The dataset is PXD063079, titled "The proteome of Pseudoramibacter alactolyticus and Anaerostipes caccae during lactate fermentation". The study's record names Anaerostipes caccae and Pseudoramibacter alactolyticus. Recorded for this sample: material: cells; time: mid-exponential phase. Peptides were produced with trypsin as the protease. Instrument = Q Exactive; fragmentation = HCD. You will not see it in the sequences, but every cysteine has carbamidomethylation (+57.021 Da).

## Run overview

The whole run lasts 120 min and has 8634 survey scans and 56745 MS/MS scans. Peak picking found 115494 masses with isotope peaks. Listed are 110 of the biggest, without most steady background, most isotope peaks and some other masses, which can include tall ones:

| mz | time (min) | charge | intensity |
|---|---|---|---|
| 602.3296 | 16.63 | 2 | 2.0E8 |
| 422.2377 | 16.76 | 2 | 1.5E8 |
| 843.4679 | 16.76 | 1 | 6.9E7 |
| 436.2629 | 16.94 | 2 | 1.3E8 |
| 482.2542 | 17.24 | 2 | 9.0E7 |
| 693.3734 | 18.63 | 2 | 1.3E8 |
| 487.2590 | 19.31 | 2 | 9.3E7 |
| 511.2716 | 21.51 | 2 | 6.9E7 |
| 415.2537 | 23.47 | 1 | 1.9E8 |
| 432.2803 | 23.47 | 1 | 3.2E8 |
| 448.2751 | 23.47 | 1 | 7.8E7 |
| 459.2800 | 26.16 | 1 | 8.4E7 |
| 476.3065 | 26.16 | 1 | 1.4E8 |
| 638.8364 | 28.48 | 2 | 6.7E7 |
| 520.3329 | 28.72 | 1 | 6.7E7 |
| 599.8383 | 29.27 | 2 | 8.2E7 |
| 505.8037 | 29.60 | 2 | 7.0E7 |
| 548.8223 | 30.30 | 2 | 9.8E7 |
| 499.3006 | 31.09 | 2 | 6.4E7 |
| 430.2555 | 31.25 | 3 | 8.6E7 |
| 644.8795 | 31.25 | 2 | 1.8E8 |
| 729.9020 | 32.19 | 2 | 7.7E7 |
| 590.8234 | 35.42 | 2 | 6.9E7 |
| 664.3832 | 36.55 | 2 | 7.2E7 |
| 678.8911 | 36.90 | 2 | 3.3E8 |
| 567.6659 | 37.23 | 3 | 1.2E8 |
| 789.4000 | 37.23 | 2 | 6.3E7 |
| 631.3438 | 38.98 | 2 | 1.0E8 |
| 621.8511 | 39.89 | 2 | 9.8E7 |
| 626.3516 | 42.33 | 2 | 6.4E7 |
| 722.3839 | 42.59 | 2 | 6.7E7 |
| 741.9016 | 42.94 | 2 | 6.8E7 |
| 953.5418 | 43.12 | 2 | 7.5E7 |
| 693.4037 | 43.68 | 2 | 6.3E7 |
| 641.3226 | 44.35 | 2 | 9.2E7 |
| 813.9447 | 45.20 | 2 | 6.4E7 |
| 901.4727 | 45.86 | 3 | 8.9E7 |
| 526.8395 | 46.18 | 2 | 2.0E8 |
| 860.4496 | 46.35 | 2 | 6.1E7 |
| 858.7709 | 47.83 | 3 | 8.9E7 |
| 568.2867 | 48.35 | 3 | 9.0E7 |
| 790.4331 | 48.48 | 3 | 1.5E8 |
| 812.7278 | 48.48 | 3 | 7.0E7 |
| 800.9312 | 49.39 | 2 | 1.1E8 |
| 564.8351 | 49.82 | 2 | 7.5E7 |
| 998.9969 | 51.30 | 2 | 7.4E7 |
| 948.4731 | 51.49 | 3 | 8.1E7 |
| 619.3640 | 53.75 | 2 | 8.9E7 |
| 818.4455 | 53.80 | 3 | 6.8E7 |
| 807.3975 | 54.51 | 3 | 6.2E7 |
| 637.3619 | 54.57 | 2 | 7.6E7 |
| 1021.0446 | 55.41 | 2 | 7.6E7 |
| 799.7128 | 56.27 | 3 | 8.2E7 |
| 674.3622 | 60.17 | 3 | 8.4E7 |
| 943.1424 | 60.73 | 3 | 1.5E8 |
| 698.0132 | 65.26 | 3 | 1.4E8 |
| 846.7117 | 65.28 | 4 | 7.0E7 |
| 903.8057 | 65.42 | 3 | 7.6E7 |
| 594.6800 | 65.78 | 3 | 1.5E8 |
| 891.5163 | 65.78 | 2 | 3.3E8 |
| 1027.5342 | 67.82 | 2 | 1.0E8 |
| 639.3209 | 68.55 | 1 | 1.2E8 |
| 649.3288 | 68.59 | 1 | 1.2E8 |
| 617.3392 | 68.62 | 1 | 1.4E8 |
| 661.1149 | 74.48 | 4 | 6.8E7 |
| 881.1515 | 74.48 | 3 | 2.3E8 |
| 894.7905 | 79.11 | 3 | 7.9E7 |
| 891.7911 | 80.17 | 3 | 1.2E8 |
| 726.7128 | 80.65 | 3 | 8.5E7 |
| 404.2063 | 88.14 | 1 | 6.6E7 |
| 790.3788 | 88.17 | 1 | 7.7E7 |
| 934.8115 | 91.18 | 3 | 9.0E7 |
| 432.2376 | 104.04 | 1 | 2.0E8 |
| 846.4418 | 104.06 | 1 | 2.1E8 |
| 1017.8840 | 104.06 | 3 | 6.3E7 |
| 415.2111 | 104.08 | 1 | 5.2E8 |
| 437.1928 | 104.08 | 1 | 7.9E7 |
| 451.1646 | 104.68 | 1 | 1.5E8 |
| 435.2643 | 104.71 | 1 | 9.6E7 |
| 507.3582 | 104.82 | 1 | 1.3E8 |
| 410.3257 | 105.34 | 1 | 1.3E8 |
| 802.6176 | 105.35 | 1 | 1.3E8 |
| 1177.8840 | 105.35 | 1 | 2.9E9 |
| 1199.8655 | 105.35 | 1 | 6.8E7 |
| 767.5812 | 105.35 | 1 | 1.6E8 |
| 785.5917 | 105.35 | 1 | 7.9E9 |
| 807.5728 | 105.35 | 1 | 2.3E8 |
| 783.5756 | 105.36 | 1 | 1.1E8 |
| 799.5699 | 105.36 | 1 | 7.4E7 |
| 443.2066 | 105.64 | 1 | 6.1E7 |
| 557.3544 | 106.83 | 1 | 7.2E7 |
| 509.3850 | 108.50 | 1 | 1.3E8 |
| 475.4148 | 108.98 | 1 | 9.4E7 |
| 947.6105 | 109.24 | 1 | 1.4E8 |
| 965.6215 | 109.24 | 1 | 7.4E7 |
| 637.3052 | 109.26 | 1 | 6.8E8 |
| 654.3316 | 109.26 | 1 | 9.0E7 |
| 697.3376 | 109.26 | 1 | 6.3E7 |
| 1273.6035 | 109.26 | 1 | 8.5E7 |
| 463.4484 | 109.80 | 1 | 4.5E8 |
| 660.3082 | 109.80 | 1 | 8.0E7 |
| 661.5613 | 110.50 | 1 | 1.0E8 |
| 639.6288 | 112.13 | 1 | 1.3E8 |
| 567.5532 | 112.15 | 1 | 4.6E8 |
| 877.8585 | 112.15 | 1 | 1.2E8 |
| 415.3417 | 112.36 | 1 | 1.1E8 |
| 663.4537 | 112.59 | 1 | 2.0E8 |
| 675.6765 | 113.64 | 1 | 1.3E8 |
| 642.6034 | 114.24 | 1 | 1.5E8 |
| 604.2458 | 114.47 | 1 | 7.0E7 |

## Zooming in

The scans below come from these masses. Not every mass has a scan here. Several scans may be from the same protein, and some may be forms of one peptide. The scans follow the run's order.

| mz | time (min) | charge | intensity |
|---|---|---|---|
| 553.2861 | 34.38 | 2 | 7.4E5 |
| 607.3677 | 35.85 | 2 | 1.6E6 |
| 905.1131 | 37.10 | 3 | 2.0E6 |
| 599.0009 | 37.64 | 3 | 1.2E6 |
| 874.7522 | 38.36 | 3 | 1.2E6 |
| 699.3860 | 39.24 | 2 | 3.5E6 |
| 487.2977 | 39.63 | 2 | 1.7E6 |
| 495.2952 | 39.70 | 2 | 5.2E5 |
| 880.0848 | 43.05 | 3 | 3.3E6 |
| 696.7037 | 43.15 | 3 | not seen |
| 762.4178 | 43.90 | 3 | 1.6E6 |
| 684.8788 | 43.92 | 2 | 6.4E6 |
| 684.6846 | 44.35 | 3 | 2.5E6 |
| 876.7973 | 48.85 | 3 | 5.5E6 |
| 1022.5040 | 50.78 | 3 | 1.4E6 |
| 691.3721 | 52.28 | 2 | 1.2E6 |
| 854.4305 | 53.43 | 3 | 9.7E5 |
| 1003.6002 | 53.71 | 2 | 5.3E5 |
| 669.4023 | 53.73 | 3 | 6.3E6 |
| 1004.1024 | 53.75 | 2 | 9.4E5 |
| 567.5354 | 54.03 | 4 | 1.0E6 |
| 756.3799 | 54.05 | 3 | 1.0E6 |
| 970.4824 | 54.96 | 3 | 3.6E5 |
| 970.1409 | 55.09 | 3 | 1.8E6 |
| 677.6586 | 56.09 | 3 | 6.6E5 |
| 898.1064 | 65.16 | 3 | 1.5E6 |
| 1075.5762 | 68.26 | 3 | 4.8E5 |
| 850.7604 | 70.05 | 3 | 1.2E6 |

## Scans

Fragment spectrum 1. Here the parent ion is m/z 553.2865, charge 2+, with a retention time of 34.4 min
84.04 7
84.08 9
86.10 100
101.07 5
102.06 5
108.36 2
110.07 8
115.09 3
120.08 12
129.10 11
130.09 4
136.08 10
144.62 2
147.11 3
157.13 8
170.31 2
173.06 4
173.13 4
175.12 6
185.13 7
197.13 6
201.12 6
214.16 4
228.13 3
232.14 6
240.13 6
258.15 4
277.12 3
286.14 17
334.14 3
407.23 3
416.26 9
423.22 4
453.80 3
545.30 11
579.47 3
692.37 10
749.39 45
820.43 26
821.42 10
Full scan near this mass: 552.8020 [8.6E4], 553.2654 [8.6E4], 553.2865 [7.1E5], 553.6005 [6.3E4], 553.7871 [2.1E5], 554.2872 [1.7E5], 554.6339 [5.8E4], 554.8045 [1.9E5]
Peak identities: 175.12 y1 | 232.14 y2 | 416.26 y4 | 545.30 y5 | 692.37 y6 | 749.39 y7 | 820.43 y8 | 173.06 b2 | 286.14 b3 | 258.15 a3 | 157.13 int. LA-CO | 185.13 int. LA | 277.12 int. FE | 334.14 int. GFE | 84.04 E-H2O immonium | 86.10 L/I immonium | 102.06 E immonium | 120.08 F immonium
Possible identities:
  GDLAGFELAGR, 99%
Protein: 4-phosphoerythronate dehydrogenase (pdxB, E6MDT0)

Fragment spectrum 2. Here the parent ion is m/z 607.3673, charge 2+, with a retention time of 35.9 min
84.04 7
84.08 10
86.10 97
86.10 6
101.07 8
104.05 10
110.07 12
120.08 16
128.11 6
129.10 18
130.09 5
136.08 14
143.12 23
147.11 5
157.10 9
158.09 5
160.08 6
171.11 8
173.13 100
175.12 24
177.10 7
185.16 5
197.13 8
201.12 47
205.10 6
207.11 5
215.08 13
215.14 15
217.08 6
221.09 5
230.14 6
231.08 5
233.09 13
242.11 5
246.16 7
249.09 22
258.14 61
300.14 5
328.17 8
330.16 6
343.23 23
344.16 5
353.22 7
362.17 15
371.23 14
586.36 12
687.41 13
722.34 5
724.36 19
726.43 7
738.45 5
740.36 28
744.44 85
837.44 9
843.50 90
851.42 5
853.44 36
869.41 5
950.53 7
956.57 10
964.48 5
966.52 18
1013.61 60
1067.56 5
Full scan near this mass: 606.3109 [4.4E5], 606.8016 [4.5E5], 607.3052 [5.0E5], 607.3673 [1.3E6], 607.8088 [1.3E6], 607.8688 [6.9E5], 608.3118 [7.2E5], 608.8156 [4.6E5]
Peak identities: 175.12 y1 | 586.36 y6 | 687.41 y7 | 744.44 y8 | 843.50 y9 | 1013.61 y11 | 201.12 b2 | 258.14 b3 | 371.23 b4 | 158.09 y1-NH3 | 726.43 y8-H2O | 353.22 b4-H2O | 173.13 a2 | 343.23 a4 | 129.10 int. VG-CO | 143.12 int. GI-CO | 157.10 int. VG | 171.11 int. GI | 86.10 L/I immonium
Possible identities:
  TVGIVGTGAIGLR, 99%
Protein: 4-phosphoerythronate dehydrogenase (pdxB, E6MDT0)

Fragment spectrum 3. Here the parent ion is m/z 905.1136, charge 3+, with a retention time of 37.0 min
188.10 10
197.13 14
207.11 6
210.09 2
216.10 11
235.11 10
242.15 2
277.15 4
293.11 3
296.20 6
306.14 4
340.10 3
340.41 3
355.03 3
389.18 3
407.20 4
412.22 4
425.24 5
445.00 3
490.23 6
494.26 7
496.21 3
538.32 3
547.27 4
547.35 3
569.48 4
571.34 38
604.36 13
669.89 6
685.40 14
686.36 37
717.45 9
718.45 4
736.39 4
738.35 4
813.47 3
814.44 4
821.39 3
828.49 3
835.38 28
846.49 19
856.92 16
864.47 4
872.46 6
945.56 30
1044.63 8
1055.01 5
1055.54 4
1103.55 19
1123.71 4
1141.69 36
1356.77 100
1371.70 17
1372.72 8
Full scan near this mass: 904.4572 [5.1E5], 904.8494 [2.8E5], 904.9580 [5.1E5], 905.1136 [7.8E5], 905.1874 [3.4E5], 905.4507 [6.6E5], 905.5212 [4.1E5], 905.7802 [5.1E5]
Peak identities: 1371.70 y11 | 686.36 y11^2 | 856.92 y14^2 | 1055.01 y18^2 | 1103.55 y19^2 | 235.11 b2 | 306.14 b3 | 407.20 b4 | 389.18 b4-H2O | 490.23 b5-H2O | 207.11 a2 | 494.26 int. PPALD
Possible identities:
  SFATTPPALDPEDPRNPALQEQYR, 90%
Protein: 2,3-bisphosphoglycerate-dependent phosphoglycerate mutase (gpmA, E6MHG1)

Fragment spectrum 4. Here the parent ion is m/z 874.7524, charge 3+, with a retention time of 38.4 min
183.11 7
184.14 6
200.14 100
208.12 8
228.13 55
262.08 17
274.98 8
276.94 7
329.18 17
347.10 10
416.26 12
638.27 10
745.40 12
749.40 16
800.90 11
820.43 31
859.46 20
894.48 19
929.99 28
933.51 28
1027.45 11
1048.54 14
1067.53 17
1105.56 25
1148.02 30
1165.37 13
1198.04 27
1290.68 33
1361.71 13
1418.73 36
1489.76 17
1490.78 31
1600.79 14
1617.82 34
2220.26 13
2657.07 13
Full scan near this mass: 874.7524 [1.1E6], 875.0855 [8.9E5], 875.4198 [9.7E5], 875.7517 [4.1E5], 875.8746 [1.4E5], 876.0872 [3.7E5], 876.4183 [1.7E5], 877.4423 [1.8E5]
Against scan 1, the neutral mass is about 1516.68 Da heavier. Shared peaks include that scan's y4, y7 and y8.
Peak identities: 416.26 y4 | 749.40 y7 | 820.43 y8 | 933.51 y9 | 1048.54 y10 | 1105.56 y11 | 1290.68 y13 | 1361.71 y14 | 1418.73 y15 | 1489.76 y16 | 745.40 y16^2 | 1617.82 y17 | 894.48 y19^2 | 929.99 y20^2 | 1067.53 y22^2 | 1198.04 y24^2 | 228.13 b2 | 329.18 b3 | 1600.79 y17-NH3 | 800.90 y17-NH3^2 | 200.14 a2 | 262.08 int. TC | 347.10 int. CDA
Possible identities:
  NITCCDAAVQAGAGKGDLAGFELAGR, 99%
Protein: 4-phosphoerythronate dehydrogenase (pdxB, E6MDT0)

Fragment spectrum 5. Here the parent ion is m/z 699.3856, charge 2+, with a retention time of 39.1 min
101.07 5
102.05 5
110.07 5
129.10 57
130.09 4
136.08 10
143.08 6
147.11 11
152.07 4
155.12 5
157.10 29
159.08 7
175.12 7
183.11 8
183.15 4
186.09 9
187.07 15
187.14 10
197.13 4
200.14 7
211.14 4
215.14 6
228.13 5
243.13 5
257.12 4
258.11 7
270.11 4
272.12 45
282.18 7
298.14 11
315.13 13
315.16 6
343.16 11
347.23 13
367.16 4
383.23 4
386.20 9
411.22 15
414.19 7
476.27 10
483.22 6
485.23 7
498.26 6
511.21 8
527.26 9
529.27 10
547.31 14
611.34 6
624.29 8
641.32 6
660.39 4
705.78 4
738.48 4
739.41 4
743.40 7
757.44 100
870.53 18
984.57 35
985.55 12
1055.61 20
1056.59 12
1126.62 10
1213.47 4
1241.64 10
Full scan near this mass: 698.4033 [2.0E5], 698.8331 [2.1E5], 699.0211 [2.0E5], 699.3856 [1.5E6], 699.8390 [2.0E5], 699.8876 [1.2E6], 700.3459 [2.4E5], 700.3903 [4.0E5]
Peak identities: 147.11 y1 | 347.23 y3 | 476.27 y4 | 547.31 y5 | 660.39 y6 | 757.44 y7 | 870.53 y8 | 984.57 y9 | 1055.61 y10 | 157.10 b2 | 272.12 b3 | 343.16 b4 | 414.19 b5 | 641.32 b7 | 130.09 y1-NH3 | 511.21 b6-NH3 | 624.29 b7-NH3 | 129.10 a2 | 315.16 a4 | 386.20 a5 | 143.08 int. AA | 159.08 int. DA-CO | 183.15 int. LP-CO | 186.09 int. AN | 187.07 int. DA | 200.14 int. NL-CO | 211.14 int. LP | 228.13 int. NL | 257.12 int. AAN | 258.11 int. DAA | 282.18 int. PLA | 411.22 int. PLAE | 498.26 int. PLAES | 611.34 int. PLAESL | 102.05 E immonium
Possible identities:
  GVDAANLPLAESLK, 99%
Protein: 2,3-bisphosphoglycerate-dependent phosphoglycerate mutase (gpmA, E6MHG1)

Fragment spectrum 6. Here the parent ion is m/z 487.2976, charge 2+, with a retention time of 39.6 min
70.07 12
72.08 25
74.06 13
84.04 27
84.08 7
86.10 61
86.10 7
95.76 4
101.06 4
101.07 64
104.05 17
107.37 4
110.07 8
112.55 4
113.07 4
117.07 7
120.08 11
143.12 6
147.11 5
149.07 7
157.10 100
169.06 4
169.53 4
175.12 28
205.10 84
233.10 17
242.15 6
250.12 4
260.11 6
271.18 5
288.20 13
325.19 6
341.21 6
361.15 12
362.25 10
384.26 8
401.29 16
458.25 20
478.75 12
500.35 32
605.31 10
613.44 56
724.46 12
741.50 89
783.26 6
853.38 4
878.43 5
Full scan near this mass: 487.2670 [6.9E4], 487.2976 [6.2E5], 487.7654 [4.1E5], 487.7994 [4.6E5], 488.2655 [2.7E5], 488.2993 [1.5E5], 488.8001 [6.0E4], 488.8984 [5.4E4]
Peak identities: 175.12 y1 | 288.20 y2 | 401.29 y3 | 500.35 y4 | 613.44 y5 | 741.50 y6 | 233.10 b2 | 361.15 b3 | 271.18 y2-NH3 | 384.26 y3-NH3 | 74.06 a1 | 205.10 a2 | 242.15 int. QL | 260.11 int. MQ | 72.08 V immonium | 84.04 Q-NH3 immonium | 86.10 L/I immonium | 101.07 Q immonium | 104.05 M immonium
Possible identities:
  TMQLVLLR, 99%
Protein: 2,3-bisphosphoglycerate-dependent phosphoglycerate mutase (gpmA, E6MHG1)

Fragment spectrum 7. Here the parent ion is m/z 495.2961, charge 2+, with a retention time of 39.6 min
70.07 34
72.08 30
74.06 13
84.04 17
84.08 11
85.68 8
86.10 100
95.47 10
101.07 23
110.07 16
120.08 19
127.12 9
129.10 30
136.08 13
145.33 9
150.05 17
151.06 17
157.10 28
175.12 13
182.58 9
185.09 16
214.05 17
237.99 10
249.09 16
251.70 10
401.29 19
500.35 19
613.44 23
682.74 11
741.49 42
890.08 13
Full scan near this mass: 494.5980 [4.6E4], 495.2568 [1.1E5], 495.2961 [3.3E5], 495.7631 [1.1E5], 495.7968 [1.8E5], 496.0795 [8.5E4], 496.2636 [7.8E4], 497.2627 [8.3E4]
Relative to scan 6, this peptide measures about 16.00 Da heavier. Recurring here: that scan's y1, y3, y4, y5 and y6. Moved by the same mass: scan 6's b2 to 249.09.
Peak identities: 175.12 y1 | 401.29 y3 | 500.35 y4 | 613.44 y5 | 741.49 y6 | 249.09 b2 | 185.09 b2-CH4SO | 74.06 a1 | 72.08 V immonium | 84.04 Q-NH3 immonium | 86.10 L/I immonium | 101.07 Q immonium
Possible identities:
  TM[+15.9949]QLVLLR, 99%
Protein: 2,3-bisphosphoglycerate-dependent phosphoglycerate mutase (gpmA, E6MHG1)

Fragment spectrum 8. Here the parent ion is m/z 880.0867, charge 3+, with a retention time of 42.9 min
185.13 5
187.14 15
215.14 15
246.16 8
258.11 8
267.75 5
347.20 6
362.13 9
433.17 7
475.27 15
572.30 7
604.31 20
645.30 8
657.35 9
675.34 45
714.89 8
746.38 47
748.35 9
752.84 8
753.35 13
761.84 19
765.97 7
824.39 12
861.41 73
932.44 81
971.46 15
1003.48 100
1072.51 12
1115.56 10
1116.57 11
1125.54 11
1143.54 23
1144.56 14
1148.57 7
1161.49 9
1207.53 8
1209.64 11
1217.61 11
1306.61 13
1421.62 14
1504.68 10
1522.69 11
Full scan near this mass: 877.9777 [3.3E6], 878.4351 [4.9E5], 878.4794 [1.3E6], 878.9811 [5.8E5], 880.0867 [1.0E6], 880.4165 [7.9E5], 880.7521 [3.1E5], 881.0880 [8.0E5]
Peak identities: 246.16 y2 | 347.20 y3 | 475.27 y4 | 604.31 y5 | 675.34 y6 | 746.38 y7 | 861.41 y8 | 932.44 y9 | 1003.48 y10 | 1116.57 y11 | 1217.61 y12 | 748.35 y14^2 | 215.14 b2 | 753.35 b7 | 824.39 b8 | 971.46 b9 | 1072.51 b10 | 1143.54 b11 | 1306.61 b12 | 1421.62 b13 | 1522.69 b14 | 761.84 b14^2 | 1125.54 b11-H2O | 645.30 b12-NH3^2 | 1504.68 b14-H2O | 752.84 b14-H2O^2 | 187.14 a2 | 185.13 int. LA | 258.11 int. EQ
Possible identities:
  TLTDQGHAFTAYDTLAADAAEQTAR, 99%
Protein: 4-phosphoerythronate dehydrogenase (pdxB, E6MDT0)

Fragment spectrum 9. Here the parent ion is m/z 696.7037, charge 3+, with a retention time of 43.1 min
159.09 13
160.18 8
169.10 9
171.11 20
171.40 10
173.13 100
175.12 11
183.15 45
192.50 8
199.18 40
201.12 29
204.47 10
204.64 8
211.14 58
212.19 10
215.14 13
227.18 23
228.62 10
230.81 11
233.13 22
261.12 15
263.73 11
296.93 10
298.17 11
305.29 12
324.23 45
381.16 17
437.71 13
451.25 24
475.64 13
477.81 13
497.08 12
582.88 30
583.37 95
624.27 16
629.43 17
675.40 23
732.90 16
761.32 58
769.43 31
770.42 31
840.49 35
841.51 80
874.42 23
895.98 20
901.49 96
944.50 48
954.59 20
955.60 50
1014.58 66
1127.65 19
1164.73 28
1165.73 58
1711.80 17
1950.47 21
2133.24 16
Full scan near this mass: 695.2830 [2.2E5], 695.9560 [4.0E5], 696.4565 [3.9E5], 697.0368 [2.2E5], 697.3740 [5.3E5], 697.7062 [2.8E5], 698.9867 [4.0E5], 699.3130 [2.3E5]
Peak identities: 175.12 y1 | 675.40 y6 | 901.49 y8 | 451.25 y8^2 | 1014.58 y9 | 1127.65 y10 | 732.90 y13^2 | 895.98 y15^2 | 944.50 y16^2 | 201.12 b2 | 298.17 b3 | 173.13 a2 | 324.23 int. ILP | 624.27 int. PYYEA | 761.32 int. PYYEAH
Possible identities:
  TVPYYEAHILPEMLAGKR, 90%
Protein: 2,3-bisphosphoglycerate-dependent phosphoglycerate mutase (gpmA, E6MHG1)

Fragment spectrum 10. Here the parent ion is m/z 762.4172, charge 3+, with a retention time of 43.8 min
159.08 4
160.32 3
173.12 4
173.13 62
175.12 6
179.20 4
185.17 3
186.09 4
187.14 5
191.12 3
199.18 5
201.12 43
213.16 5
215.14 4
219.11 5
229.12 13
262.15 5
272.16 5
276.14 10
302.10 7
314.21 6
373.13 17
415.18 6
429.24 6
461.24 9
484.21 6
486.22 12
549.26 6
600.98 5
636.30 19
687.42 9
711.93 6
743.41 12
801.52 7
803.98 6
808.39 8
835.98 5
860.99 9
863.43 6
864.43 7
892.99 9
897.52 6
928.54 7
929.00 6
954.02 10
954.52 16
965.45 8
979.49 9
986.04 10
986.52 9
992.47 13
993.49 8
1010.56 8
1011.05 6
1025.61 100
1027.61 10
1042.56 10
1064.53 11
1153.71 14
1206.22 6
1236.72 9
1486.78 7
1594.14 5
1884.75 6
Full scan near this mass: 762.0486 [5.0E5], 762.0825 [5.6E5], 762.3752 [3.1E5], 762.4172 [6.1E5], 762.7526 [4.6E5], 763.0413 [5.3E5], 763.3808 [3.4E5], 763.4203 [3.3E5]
Peak identities: 175.12 y1 | 461.24 y4 | 687.42 y6 | 1025.61 y10 | 1153.71 y11 | 743.41 y14^2 | 892.99 y17^2 | 1042.56 y20^2 | 201.12 b2 | 314.21 b3 | 429.24 b4 | 860.99 y17-CH4SO^2 | 1010.56 y20-CH4SO^2 | 173.13 a2 | 186.09 int. NA | 229.12 int. ID | 302.10 int. DAD | 373.13 int. DADA | 415.18 int. IDAD
Possible identities:
  SLIDADAINAM[+15.9949]KPGAILINTAR isolated at M+1, 99%
Protein: 4-phosphoerythronate dehydrogenase (pdxB, E6MDT0)

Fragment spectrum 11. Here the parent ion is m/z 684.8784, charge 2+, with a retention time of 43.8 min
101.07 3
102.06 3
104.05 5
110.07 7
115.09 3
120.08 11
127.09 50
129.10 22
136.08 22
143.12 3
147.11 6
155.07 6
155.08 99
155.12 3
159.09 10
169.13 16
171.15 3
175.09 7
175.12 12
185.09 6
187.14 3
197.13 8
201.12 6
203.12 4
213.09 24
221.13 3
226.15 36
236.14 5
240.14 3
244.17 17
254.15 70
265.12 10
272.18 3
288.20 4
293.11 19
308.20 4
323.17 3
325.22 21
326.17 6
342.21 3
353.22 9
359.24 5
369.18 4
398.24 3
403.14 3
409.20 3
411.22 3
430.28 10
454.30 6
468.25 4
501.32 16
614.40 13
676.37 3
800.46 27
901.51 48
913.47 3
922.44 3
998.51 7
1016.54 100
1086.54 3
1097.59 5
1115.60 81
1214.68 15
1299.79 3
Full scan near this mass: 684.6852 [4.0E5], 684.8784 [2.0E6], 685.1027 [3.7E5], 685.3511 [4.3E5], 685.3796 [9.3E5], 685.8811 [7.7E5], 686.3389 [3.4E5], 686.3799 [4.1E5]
Peak identities: 175.12 y1 | 288.20 y2 | 359.24 y3 | 430.28 y4 | 501.32 y5 | 614.40 y6 | 800.46 y8 | 901.51 y9 | 1016.54 y10 | 1115.60 y11 | 1214.68 y12 | 155.08 b2 | 254.15 b3 | 353.22 b4 | 468.25 b5 | 342.21 y3-NH3 | 1097.59 y11-H2O | 236.14 b3-H2O | 127.09 a2 | 226.15 a3 | 325.22 a4 | 676.37 p-NH3^2 | 169.13 int. PV-CO | 197.13 int. PV | 403.14 int. DTDA | 411.22 int. PVVD
Possible identities:
  GPVVDTDALAAALR, 99%
Protein: 4-phosphoerythronate dehydrogenase (pdxB, E6MDT0)

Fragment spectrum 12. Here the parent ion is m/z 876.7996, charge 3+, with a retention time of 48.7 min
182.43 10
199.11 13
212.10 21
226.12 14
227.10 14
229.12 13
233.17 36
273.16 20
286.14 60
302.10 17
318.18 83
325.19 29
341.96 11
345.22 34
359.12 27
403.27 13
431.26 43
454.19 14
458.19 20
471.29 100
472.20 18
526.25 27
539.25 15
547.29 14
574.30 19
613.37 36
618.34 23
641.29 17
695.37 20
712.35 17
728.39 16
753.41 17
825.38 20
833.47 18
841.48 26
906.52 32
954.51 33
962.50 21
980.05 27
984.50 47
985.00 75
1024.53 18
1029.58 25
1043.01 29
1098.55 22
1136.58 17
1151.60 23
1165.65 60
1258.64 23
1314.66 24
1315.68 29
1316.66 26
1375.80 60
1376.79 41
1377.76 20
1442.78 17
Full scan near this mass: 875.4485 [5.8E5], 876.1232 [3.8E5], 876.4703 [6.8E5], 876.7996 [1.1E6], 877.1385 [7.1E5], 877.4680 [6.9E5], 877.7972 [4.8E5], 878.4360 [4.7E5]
Peak identities: 471.29 y4 | 613.37 y6 | 728.39 y7 | 841.48 y8 | 1165.65 y12 | 1375.80 y14 | 286.14 b3 | 472.20 b5 | 454.19 b5-H2O | 226.12 int. PGA | 302.10 int. DAD | 325.19 int. PNL | 359.12 int. GDAD
Possible identities:
  IGDADVVM[+15.9949]IANHPLPGAVIDAAPNLK isolated at M+1, 60%
  IGDADVVM[+15.9949]IAN[+0.9840]HPLPGAVIDAAPNLK, 25%
  IGDADVVMIANH[+15.9949]PLPGAVIDAAPNLK isolated at M+1, 5%
Protein: 4-phosphoerythronate dehydrogenase (pdxB, E6MDT0)

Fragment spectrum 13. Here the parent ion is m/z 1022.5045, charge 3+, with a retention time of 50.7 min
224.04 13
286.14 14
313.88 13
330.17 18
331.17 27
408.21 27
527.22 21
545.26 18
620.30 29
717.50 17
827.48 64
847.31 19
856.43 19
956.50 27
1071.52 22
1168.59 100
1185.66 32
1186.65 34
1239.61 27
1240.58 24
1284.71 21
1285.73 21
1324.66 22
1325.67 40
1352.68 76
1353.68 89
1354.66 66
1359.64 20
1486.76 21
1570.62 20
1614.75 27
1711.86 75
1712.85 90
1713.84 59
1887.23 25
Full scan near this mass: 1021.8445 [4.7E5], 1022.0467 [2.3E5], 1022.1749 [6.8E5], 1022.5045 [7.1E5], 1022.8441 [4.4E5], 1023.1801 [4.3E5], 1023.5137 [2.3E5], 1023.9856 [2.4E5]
Peak identities: 827.48 y8 | 956.50 y9 | 1168.59 y11 | 1353.68 y13 | 1711.86 y17 | 856.43 y17^2 | 408.21 b4 | 1239.61 b11 | 620.30 b11^2 | 1352.68 b12 | 1712.85 y17 iso1
Possible identities:
  RGGHPFLGCWALPGGFANPDEPLAQTAAR isolated at M+2, 85%
Protein: Hydrolase, NUDIX family (HMP0721_2054, E6MJ69)

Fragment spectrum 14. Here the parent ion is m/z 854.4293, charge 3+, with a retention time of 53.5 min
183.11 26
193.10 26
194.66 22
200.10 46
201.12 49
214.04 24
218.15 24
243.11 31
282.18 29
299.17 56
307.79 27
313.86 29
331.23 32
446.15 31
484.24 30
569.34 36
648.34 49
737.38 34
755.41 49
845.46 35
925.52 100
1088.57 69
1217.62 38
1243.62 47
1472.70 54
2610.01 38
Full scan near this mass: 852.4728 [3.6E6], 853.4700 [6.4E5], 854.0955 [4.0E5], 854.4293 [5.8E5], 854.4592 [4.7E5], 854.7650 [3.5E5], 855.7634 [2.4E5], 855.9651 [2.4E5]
Peak identities: 218.15 y2 | 331.23 y3 | 755.41 y6 | 925.52 y8 | 1088.57 y9 | 1217.62 y10 | 201.12 b2 | 1472.70 b14 | 183.11 b2-H2O | 282.18 b3-H2O
Possible identities:
  ISVYSAHTNLDAAEYGLNYFIAK isolated at M+1, 90%
Protein: GTP cyclohydrolase 1 type 2 homolog (HMP0721_0624, E6MF41)

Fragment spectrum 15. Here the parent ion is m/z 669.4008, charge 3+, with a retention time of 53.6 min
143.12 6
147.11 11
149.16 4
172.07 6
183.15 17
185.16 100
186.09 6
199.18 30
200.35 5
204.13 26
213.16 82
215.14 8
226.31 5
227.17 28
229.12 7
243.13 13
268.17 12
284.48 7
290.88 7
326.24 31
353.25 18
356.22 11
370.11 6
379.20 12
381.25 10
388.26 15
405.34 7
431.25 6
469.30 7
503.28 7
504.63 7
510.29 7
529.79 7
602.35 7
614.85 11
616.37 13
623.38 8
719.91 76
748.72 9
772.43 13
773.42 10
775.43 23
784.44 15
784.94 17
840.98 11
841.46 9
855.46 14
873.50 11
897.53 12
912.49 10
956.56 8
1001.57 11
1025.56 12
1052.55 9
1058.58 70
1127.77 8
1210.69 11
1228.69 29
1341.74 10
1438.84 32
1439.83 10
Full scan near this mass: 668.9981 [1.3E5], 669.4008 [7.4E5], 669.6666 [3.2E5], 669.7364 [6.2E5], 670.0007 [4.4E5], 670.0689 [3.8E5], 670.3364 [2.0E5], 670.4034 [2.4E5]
Peak identities: 147.11 y1 | 204.13 y2 | 388.26 y4 | 503.28 y5 | 616.37 y6 | 873.50 y8 | 1001.57 y9 | 1058.58 y10 | 529.79 y10^2 | 1228.69 y12 | 614.85 y12^2 | 1438.84 y14 | 719.91 y14^2 | 784.44 y15^2 | 840.98 y16^2 | 897.53 y17^2 | 213.16 b2 | 326.24 b3 | 1210.69 y12-H2O | 775.43 y15-H2O^2 | 185.16 a2 | 186.09 int. GQ | 199.18 int. LL-CO | 215.14 int. LE-CO | 227.17 int. LL | 229.12 int. LD | 243.13 int. LE | 268.17 int. PLG | 356.22 int. LLE | 381.25 int. PLGI
Possible identities:
  IVLLEPLGIGQEKLDALGK, 99%
Protein: 4-phosphoerythronate dehydrogenase (pdxB, E6MDT0)

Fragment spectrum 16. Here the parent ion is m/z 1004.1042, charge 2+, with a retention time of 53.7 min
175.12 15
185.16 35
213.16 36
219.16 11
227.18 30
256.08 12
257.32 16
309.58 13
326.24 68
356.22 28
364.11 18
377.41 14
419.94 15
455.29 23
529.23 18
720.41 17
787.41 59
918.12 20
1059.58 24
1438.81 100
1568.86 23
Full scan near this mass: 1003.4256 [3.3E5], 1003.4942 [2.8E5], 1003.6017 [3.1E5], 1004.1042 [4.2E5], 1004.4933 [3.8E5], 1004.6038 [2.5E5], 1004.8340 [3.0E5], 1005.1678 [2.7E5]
Peak identities: 1438.81 y14 | 213.16 b2 | 326.24 b3 | 185.16 a2 | 227.18 int. LL | 356.22 int. LLE | 455.29 int. VLLE
Possible identities:
  IVLLEPLGIGQEKLDALGK isolated at M+1, 60%
Protein: 4-phosphoerythronate dehydrogenase (pdxB, E6MDT0), if the peptide is right

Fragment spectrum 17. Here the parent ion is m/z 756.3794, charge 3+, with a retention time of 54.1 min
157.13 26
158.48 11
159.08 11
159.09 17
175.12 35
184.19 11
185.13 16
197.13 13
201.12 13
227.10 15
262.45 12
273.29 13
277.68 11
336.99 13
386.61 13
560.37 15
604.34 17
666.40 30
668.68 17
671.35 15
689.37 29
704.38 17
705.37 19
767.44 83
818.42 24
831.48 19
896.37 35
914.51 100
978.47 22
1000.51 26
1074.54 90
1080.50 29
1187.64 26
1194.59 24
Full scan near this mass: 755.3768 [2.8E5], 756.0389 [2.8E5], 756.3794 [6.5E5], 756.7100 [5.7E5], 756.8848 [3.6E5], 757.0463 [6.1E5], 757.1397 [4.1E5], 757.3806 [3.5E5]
Peak identities: 175.12 y1 | 666.40 y5 | 767.44 y6 | 914.51 y7 | 1074.54 y8 | 1187.64 y9 | 185.13 b2 | 818.42 b8 | 1080.50 b10 | 157.13 a2
Possible identities:
  ALKDAGFDFDLCFTSYLKR, 90%
Protein: 2,3-bisphosphoglycerate-dependent phosphoglycerate mutase (gpmA, E6MHG1)

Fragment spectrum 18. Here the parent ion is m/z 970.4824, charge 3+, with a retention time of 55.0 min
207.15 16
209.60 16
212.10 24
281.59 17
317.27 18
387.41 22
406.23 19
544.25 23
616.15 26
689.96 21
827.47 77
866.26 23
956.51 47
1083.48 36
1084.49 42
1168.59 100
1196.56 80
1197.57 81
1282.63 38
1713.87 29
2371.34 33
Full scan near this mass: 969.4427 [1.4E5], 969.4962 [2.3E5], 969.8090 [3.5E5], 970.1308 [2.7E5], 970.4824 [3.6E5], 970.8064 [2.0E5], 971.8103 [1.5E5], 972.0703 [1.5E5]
Peak identities: 827.47 y8 | 956.51 y9 | 1168.59 y11 | 1282.63 y12 | 1083.48 b10 | 1196.56 b11 | 212.10 int. NP | 544.25 int. PGGFAN | 1084.49 b10 iso1 | 1197.57 b11 iso1
Possible identities:
  GGHPFLGCWALPGGFANPDEPLAQTAAR isolated at M+2, 60%
Protein: Hydrolase, NUDIX family (HMP0721_2054, E6MJ69), if the peptide is right

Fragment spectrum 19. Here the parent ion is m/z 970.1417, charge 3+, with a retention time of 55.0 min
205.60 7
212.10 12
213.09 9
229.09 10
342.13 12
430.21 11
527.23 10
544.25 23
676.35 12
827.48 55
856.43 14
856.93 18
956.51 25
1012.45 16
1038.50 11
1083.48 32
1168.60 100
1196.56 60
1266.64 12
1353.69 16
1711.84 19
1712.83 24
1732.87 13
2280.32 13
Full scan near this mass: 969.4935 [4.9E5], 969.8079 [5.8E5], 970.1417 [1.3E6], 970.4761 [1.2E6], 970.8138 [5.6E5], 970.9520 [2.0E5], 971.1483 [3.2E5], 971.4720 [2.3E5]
Peak identities: 827.48 y8 | 956.51 y9 | 1168.60 y11 | 1353.69 y13 | 1711.84 y17 | 856.43 y17^2 | 1012.45 b9 | 1083.48 b10 | 1196.56 b11 | 212.10 int. NP | 213.09 int. PD | 342.13 int. PDE | 430.21 int. FANP | 544.25 int. PGGFAN | 856.93 y17^2 iso1 | 1712.83 y17 iso1
Possible identities:
  GGHPFLGCWALPGGFANPDEPLAQTAAR isolated at M+1, 90%
Protein: Hydrolase, NUDIX family (HMP0721_2054, E6MJ69)

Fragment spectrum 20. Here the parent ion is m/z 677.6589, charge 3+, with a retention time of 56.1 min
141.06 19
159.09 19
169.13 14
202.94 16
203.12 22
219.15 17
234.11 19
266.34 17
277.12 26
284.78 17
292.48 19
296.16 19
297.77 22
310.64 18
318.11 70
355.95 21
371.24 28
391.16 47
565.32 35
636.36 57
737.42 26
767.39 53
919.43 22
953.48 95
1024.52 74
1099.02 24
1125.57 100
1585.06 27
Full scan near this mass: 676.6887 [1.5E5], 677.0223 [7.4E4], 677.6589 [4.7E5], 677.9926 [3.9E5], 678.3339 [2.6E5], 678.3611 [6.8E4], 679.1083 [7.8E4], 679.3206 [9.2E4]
Peak identities: 371.24 y3 | 565.32 y5 | 636.36 y6 | 767.39 y7 | 953.48 y8 | 1024.52 y9 | 1125.57 y10 | 318.11 b3 | 277.12 int. FE | 391.16 int. FEN | 159.09 W immonium
Possible identities:
  ADMVFENVTAWMAGHPVR, 90%
Protein: 4-phosphoerythronate dehydrogenase (pdxB, E6MDT0)

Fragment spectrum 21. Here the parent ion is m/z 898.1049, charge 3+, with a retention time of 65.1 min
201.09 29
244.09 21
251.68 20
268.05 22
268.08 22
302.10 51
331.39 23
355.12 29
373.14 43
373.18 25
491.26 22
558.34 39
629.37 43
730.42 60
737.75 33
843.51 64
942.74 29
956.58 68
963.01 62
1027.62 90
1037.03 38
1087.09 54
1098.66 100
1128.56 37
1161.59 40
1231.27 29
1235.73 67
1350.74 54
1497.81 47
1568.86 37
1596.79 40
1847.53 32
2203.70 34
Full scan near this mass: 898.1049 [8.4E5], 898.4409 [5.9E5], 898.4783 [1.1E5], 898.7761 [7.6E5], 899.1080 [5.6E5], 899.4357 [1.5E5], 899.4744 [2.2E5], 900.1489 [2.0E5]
Peak identities: 558.34 y5 | 629.37 y6 | 730.42 y7 | 843.51 y8 | 956.58 y9 | 1027.62 y10 | 1098.66 y11 | 1235.73 y12 | 1350.74 y13 | 1497.81 y14 | 1568.86 y15 | 963.01 y18^2 | 1087.09 y20^2 | 302.10 b3 | 373.14 b4 | 355.12 b4-H2O | 201.09 int. EA | 244.09 int. QD
Possible identities:
  GDEAM[+15.9949]TFQDLAFDHAAILTAALAQR, 99%
Protein: Hydrolase, NUDIX family (HMP0721_2054, E6MJ69)

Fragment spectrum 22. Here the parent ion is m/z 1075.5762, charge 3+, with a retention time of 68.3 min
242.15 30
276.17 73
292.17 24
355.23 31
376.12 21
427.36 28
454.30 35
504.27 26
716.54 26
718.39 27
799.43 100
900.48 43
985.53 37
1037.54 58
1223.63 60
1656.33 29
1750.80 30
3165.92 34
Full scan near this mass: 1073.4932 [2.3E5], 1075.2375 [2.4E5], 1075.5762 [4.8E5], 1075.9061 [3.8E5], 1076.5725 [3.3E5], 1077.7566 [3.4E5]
Peak identities: 276.17 y2 | 799.43 y7 | 900.48 y8 | 1037.54 y9 | 1223.63 y11 | 718.39 y13^2 | 242.15 b3 | 355.23 b4 | 454.30 b5 | 292.17 int. YK
Possible identities:
  ALGLVYKPLMAVM[+15.9949]AEADIVSVHTPLTPDTR, 45%
  ALGLVYKPLM[+15.9949]AVMAEADIVSVHTPLTPDTR, 40%
Localization is not certain.
Protein: 4-phosphoerythronate dehydrogenase (pdxB, E6MDT0)

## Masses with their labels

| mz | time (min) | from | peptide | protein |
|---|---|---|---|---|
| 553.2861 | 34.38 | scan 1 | GDLAGFELAGR | pdxB |
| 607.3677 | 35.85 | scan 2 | TVGIVGTGAIGLR | pdxB |
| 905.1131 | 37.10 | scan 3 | SFATTPPALDPEDPRNPALQEQYR | gpmA |
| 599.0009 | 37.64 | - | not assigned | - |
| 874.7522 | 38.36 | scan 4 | NITCCDAAVQAGAGKGDLAGFELAGR | pdxB |
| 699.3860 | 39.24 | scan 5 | GVDAANLPLAESLK | gpmA |
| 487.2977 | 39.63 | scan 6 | TMQLVLLR | gpmA |
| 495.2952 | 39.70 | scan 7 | TM[+15.9949]QLVLLR | gpmA |
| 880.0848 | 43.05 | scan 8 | TLTDQGHAFTAYDTLAADAAEQTAR | pdxB |
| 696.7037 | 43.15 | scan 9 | TVPYYEAHILPEMLAGKR | gpmA |
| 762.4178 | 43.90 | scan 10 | SLIDADAINAM[+15.9949]KPGAILINTAR isolated at M+1 | pdxB |
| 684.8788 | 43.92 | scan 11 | GPVVDTDALAAALR | pdxB |
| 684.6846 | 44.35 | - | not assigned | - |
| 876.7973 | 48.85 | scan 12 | IGDADVVM[+15.9949]IANHPLPGAVIDAAPNLK isolated at M+1 (modification uncertain) | pdxB |
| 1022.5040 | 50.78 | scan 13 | RGGHPFLGCWALPGGFANPDEPLAQTAAR isolated at M+2 | Hydrolase, NUDIX family (E6MJ69) |
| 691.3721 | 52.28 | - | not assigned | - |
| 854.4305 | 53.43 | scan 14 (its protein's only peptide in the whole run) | ISVYSAHTNLDAAEYGLNYFIAK isolated at M+1 | GTP cyclohydrolase 1 type 2 homolog (E6MF41) (rests on one peptide) |
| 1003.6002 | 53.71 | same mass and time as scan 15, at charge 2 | IVLLEPLGIGQEKLDALGK | pdxB |
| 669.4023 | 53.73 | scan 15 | IVLLEPLGIGQEKLDALGK | pdxB |
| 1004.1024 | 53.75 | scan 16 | IVLLEPLGIGQEKLDALGK isolated at M+1 (uncertain) | pdxB, if the peptide is right |
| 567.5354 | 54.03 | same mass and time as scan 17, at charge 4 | ALKDAGFDFDLCFTSYLKR | gpmA |
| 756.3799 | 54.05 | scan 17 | ALKDAGFDFDLCFTSYLKR | gpmA |
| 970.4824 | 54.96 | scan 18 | GGHPFLGCWALPGGFANPDEPLAQTAAR isolated at M+2 (uncertain) | Hydrolase, NUDIX family (E6MJ69), if the peptide is right |
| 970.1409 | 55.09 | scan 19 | GGHPFLGCWALPGGFANPDEPLAQTAAR isolated at M+1 | Hydrolase, NUDIX family (E6MJ69) |
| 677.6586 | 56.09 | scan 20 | ADMVFENVTAWMAGHPVR | pdxB |
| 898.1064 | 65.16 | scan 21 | GDEAM[+15.9949]TFQDLAFDHAAILTAALAQR | Hydrolase, NUDIX family (E6MJ69) |
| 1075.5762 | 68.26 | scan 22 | ALGLVYKPLMAVM[+15.9949]AEADIVSVHTPLTPDTR (site uncertain) | pdxB |
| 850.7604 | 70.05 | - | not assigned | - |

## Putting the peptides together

- Scans 1, 2, 4, 8, 10, 11, 12, 15, 20 and 22: 10 peptides of 4-phosphoerythronate dehydrogenase (pdxB, E6MDT0). These scans cover residues 3-72, 121-159, 184-249 and 296-313 of its 316 residues. Scan 16 may belong here too.
- Scans 3, 5, 6, 7, 9 and 17: 5 peptides of 2,3-bisphosphoglycerate-dependent phosphoglycerate mutase (gpmA, E6MHG1). These scans cover residues 2-9, 43-61, 117-154 and 160-177 of its 249 residues.
- Scans 13, 19 and 21: 3 peptides of Hydrolase, NUDIX family (HMP0721_2054, E6MJ69). These scans cover residues 47-75 and 145-169 of its 173 residues. Scan 18 may belong here too.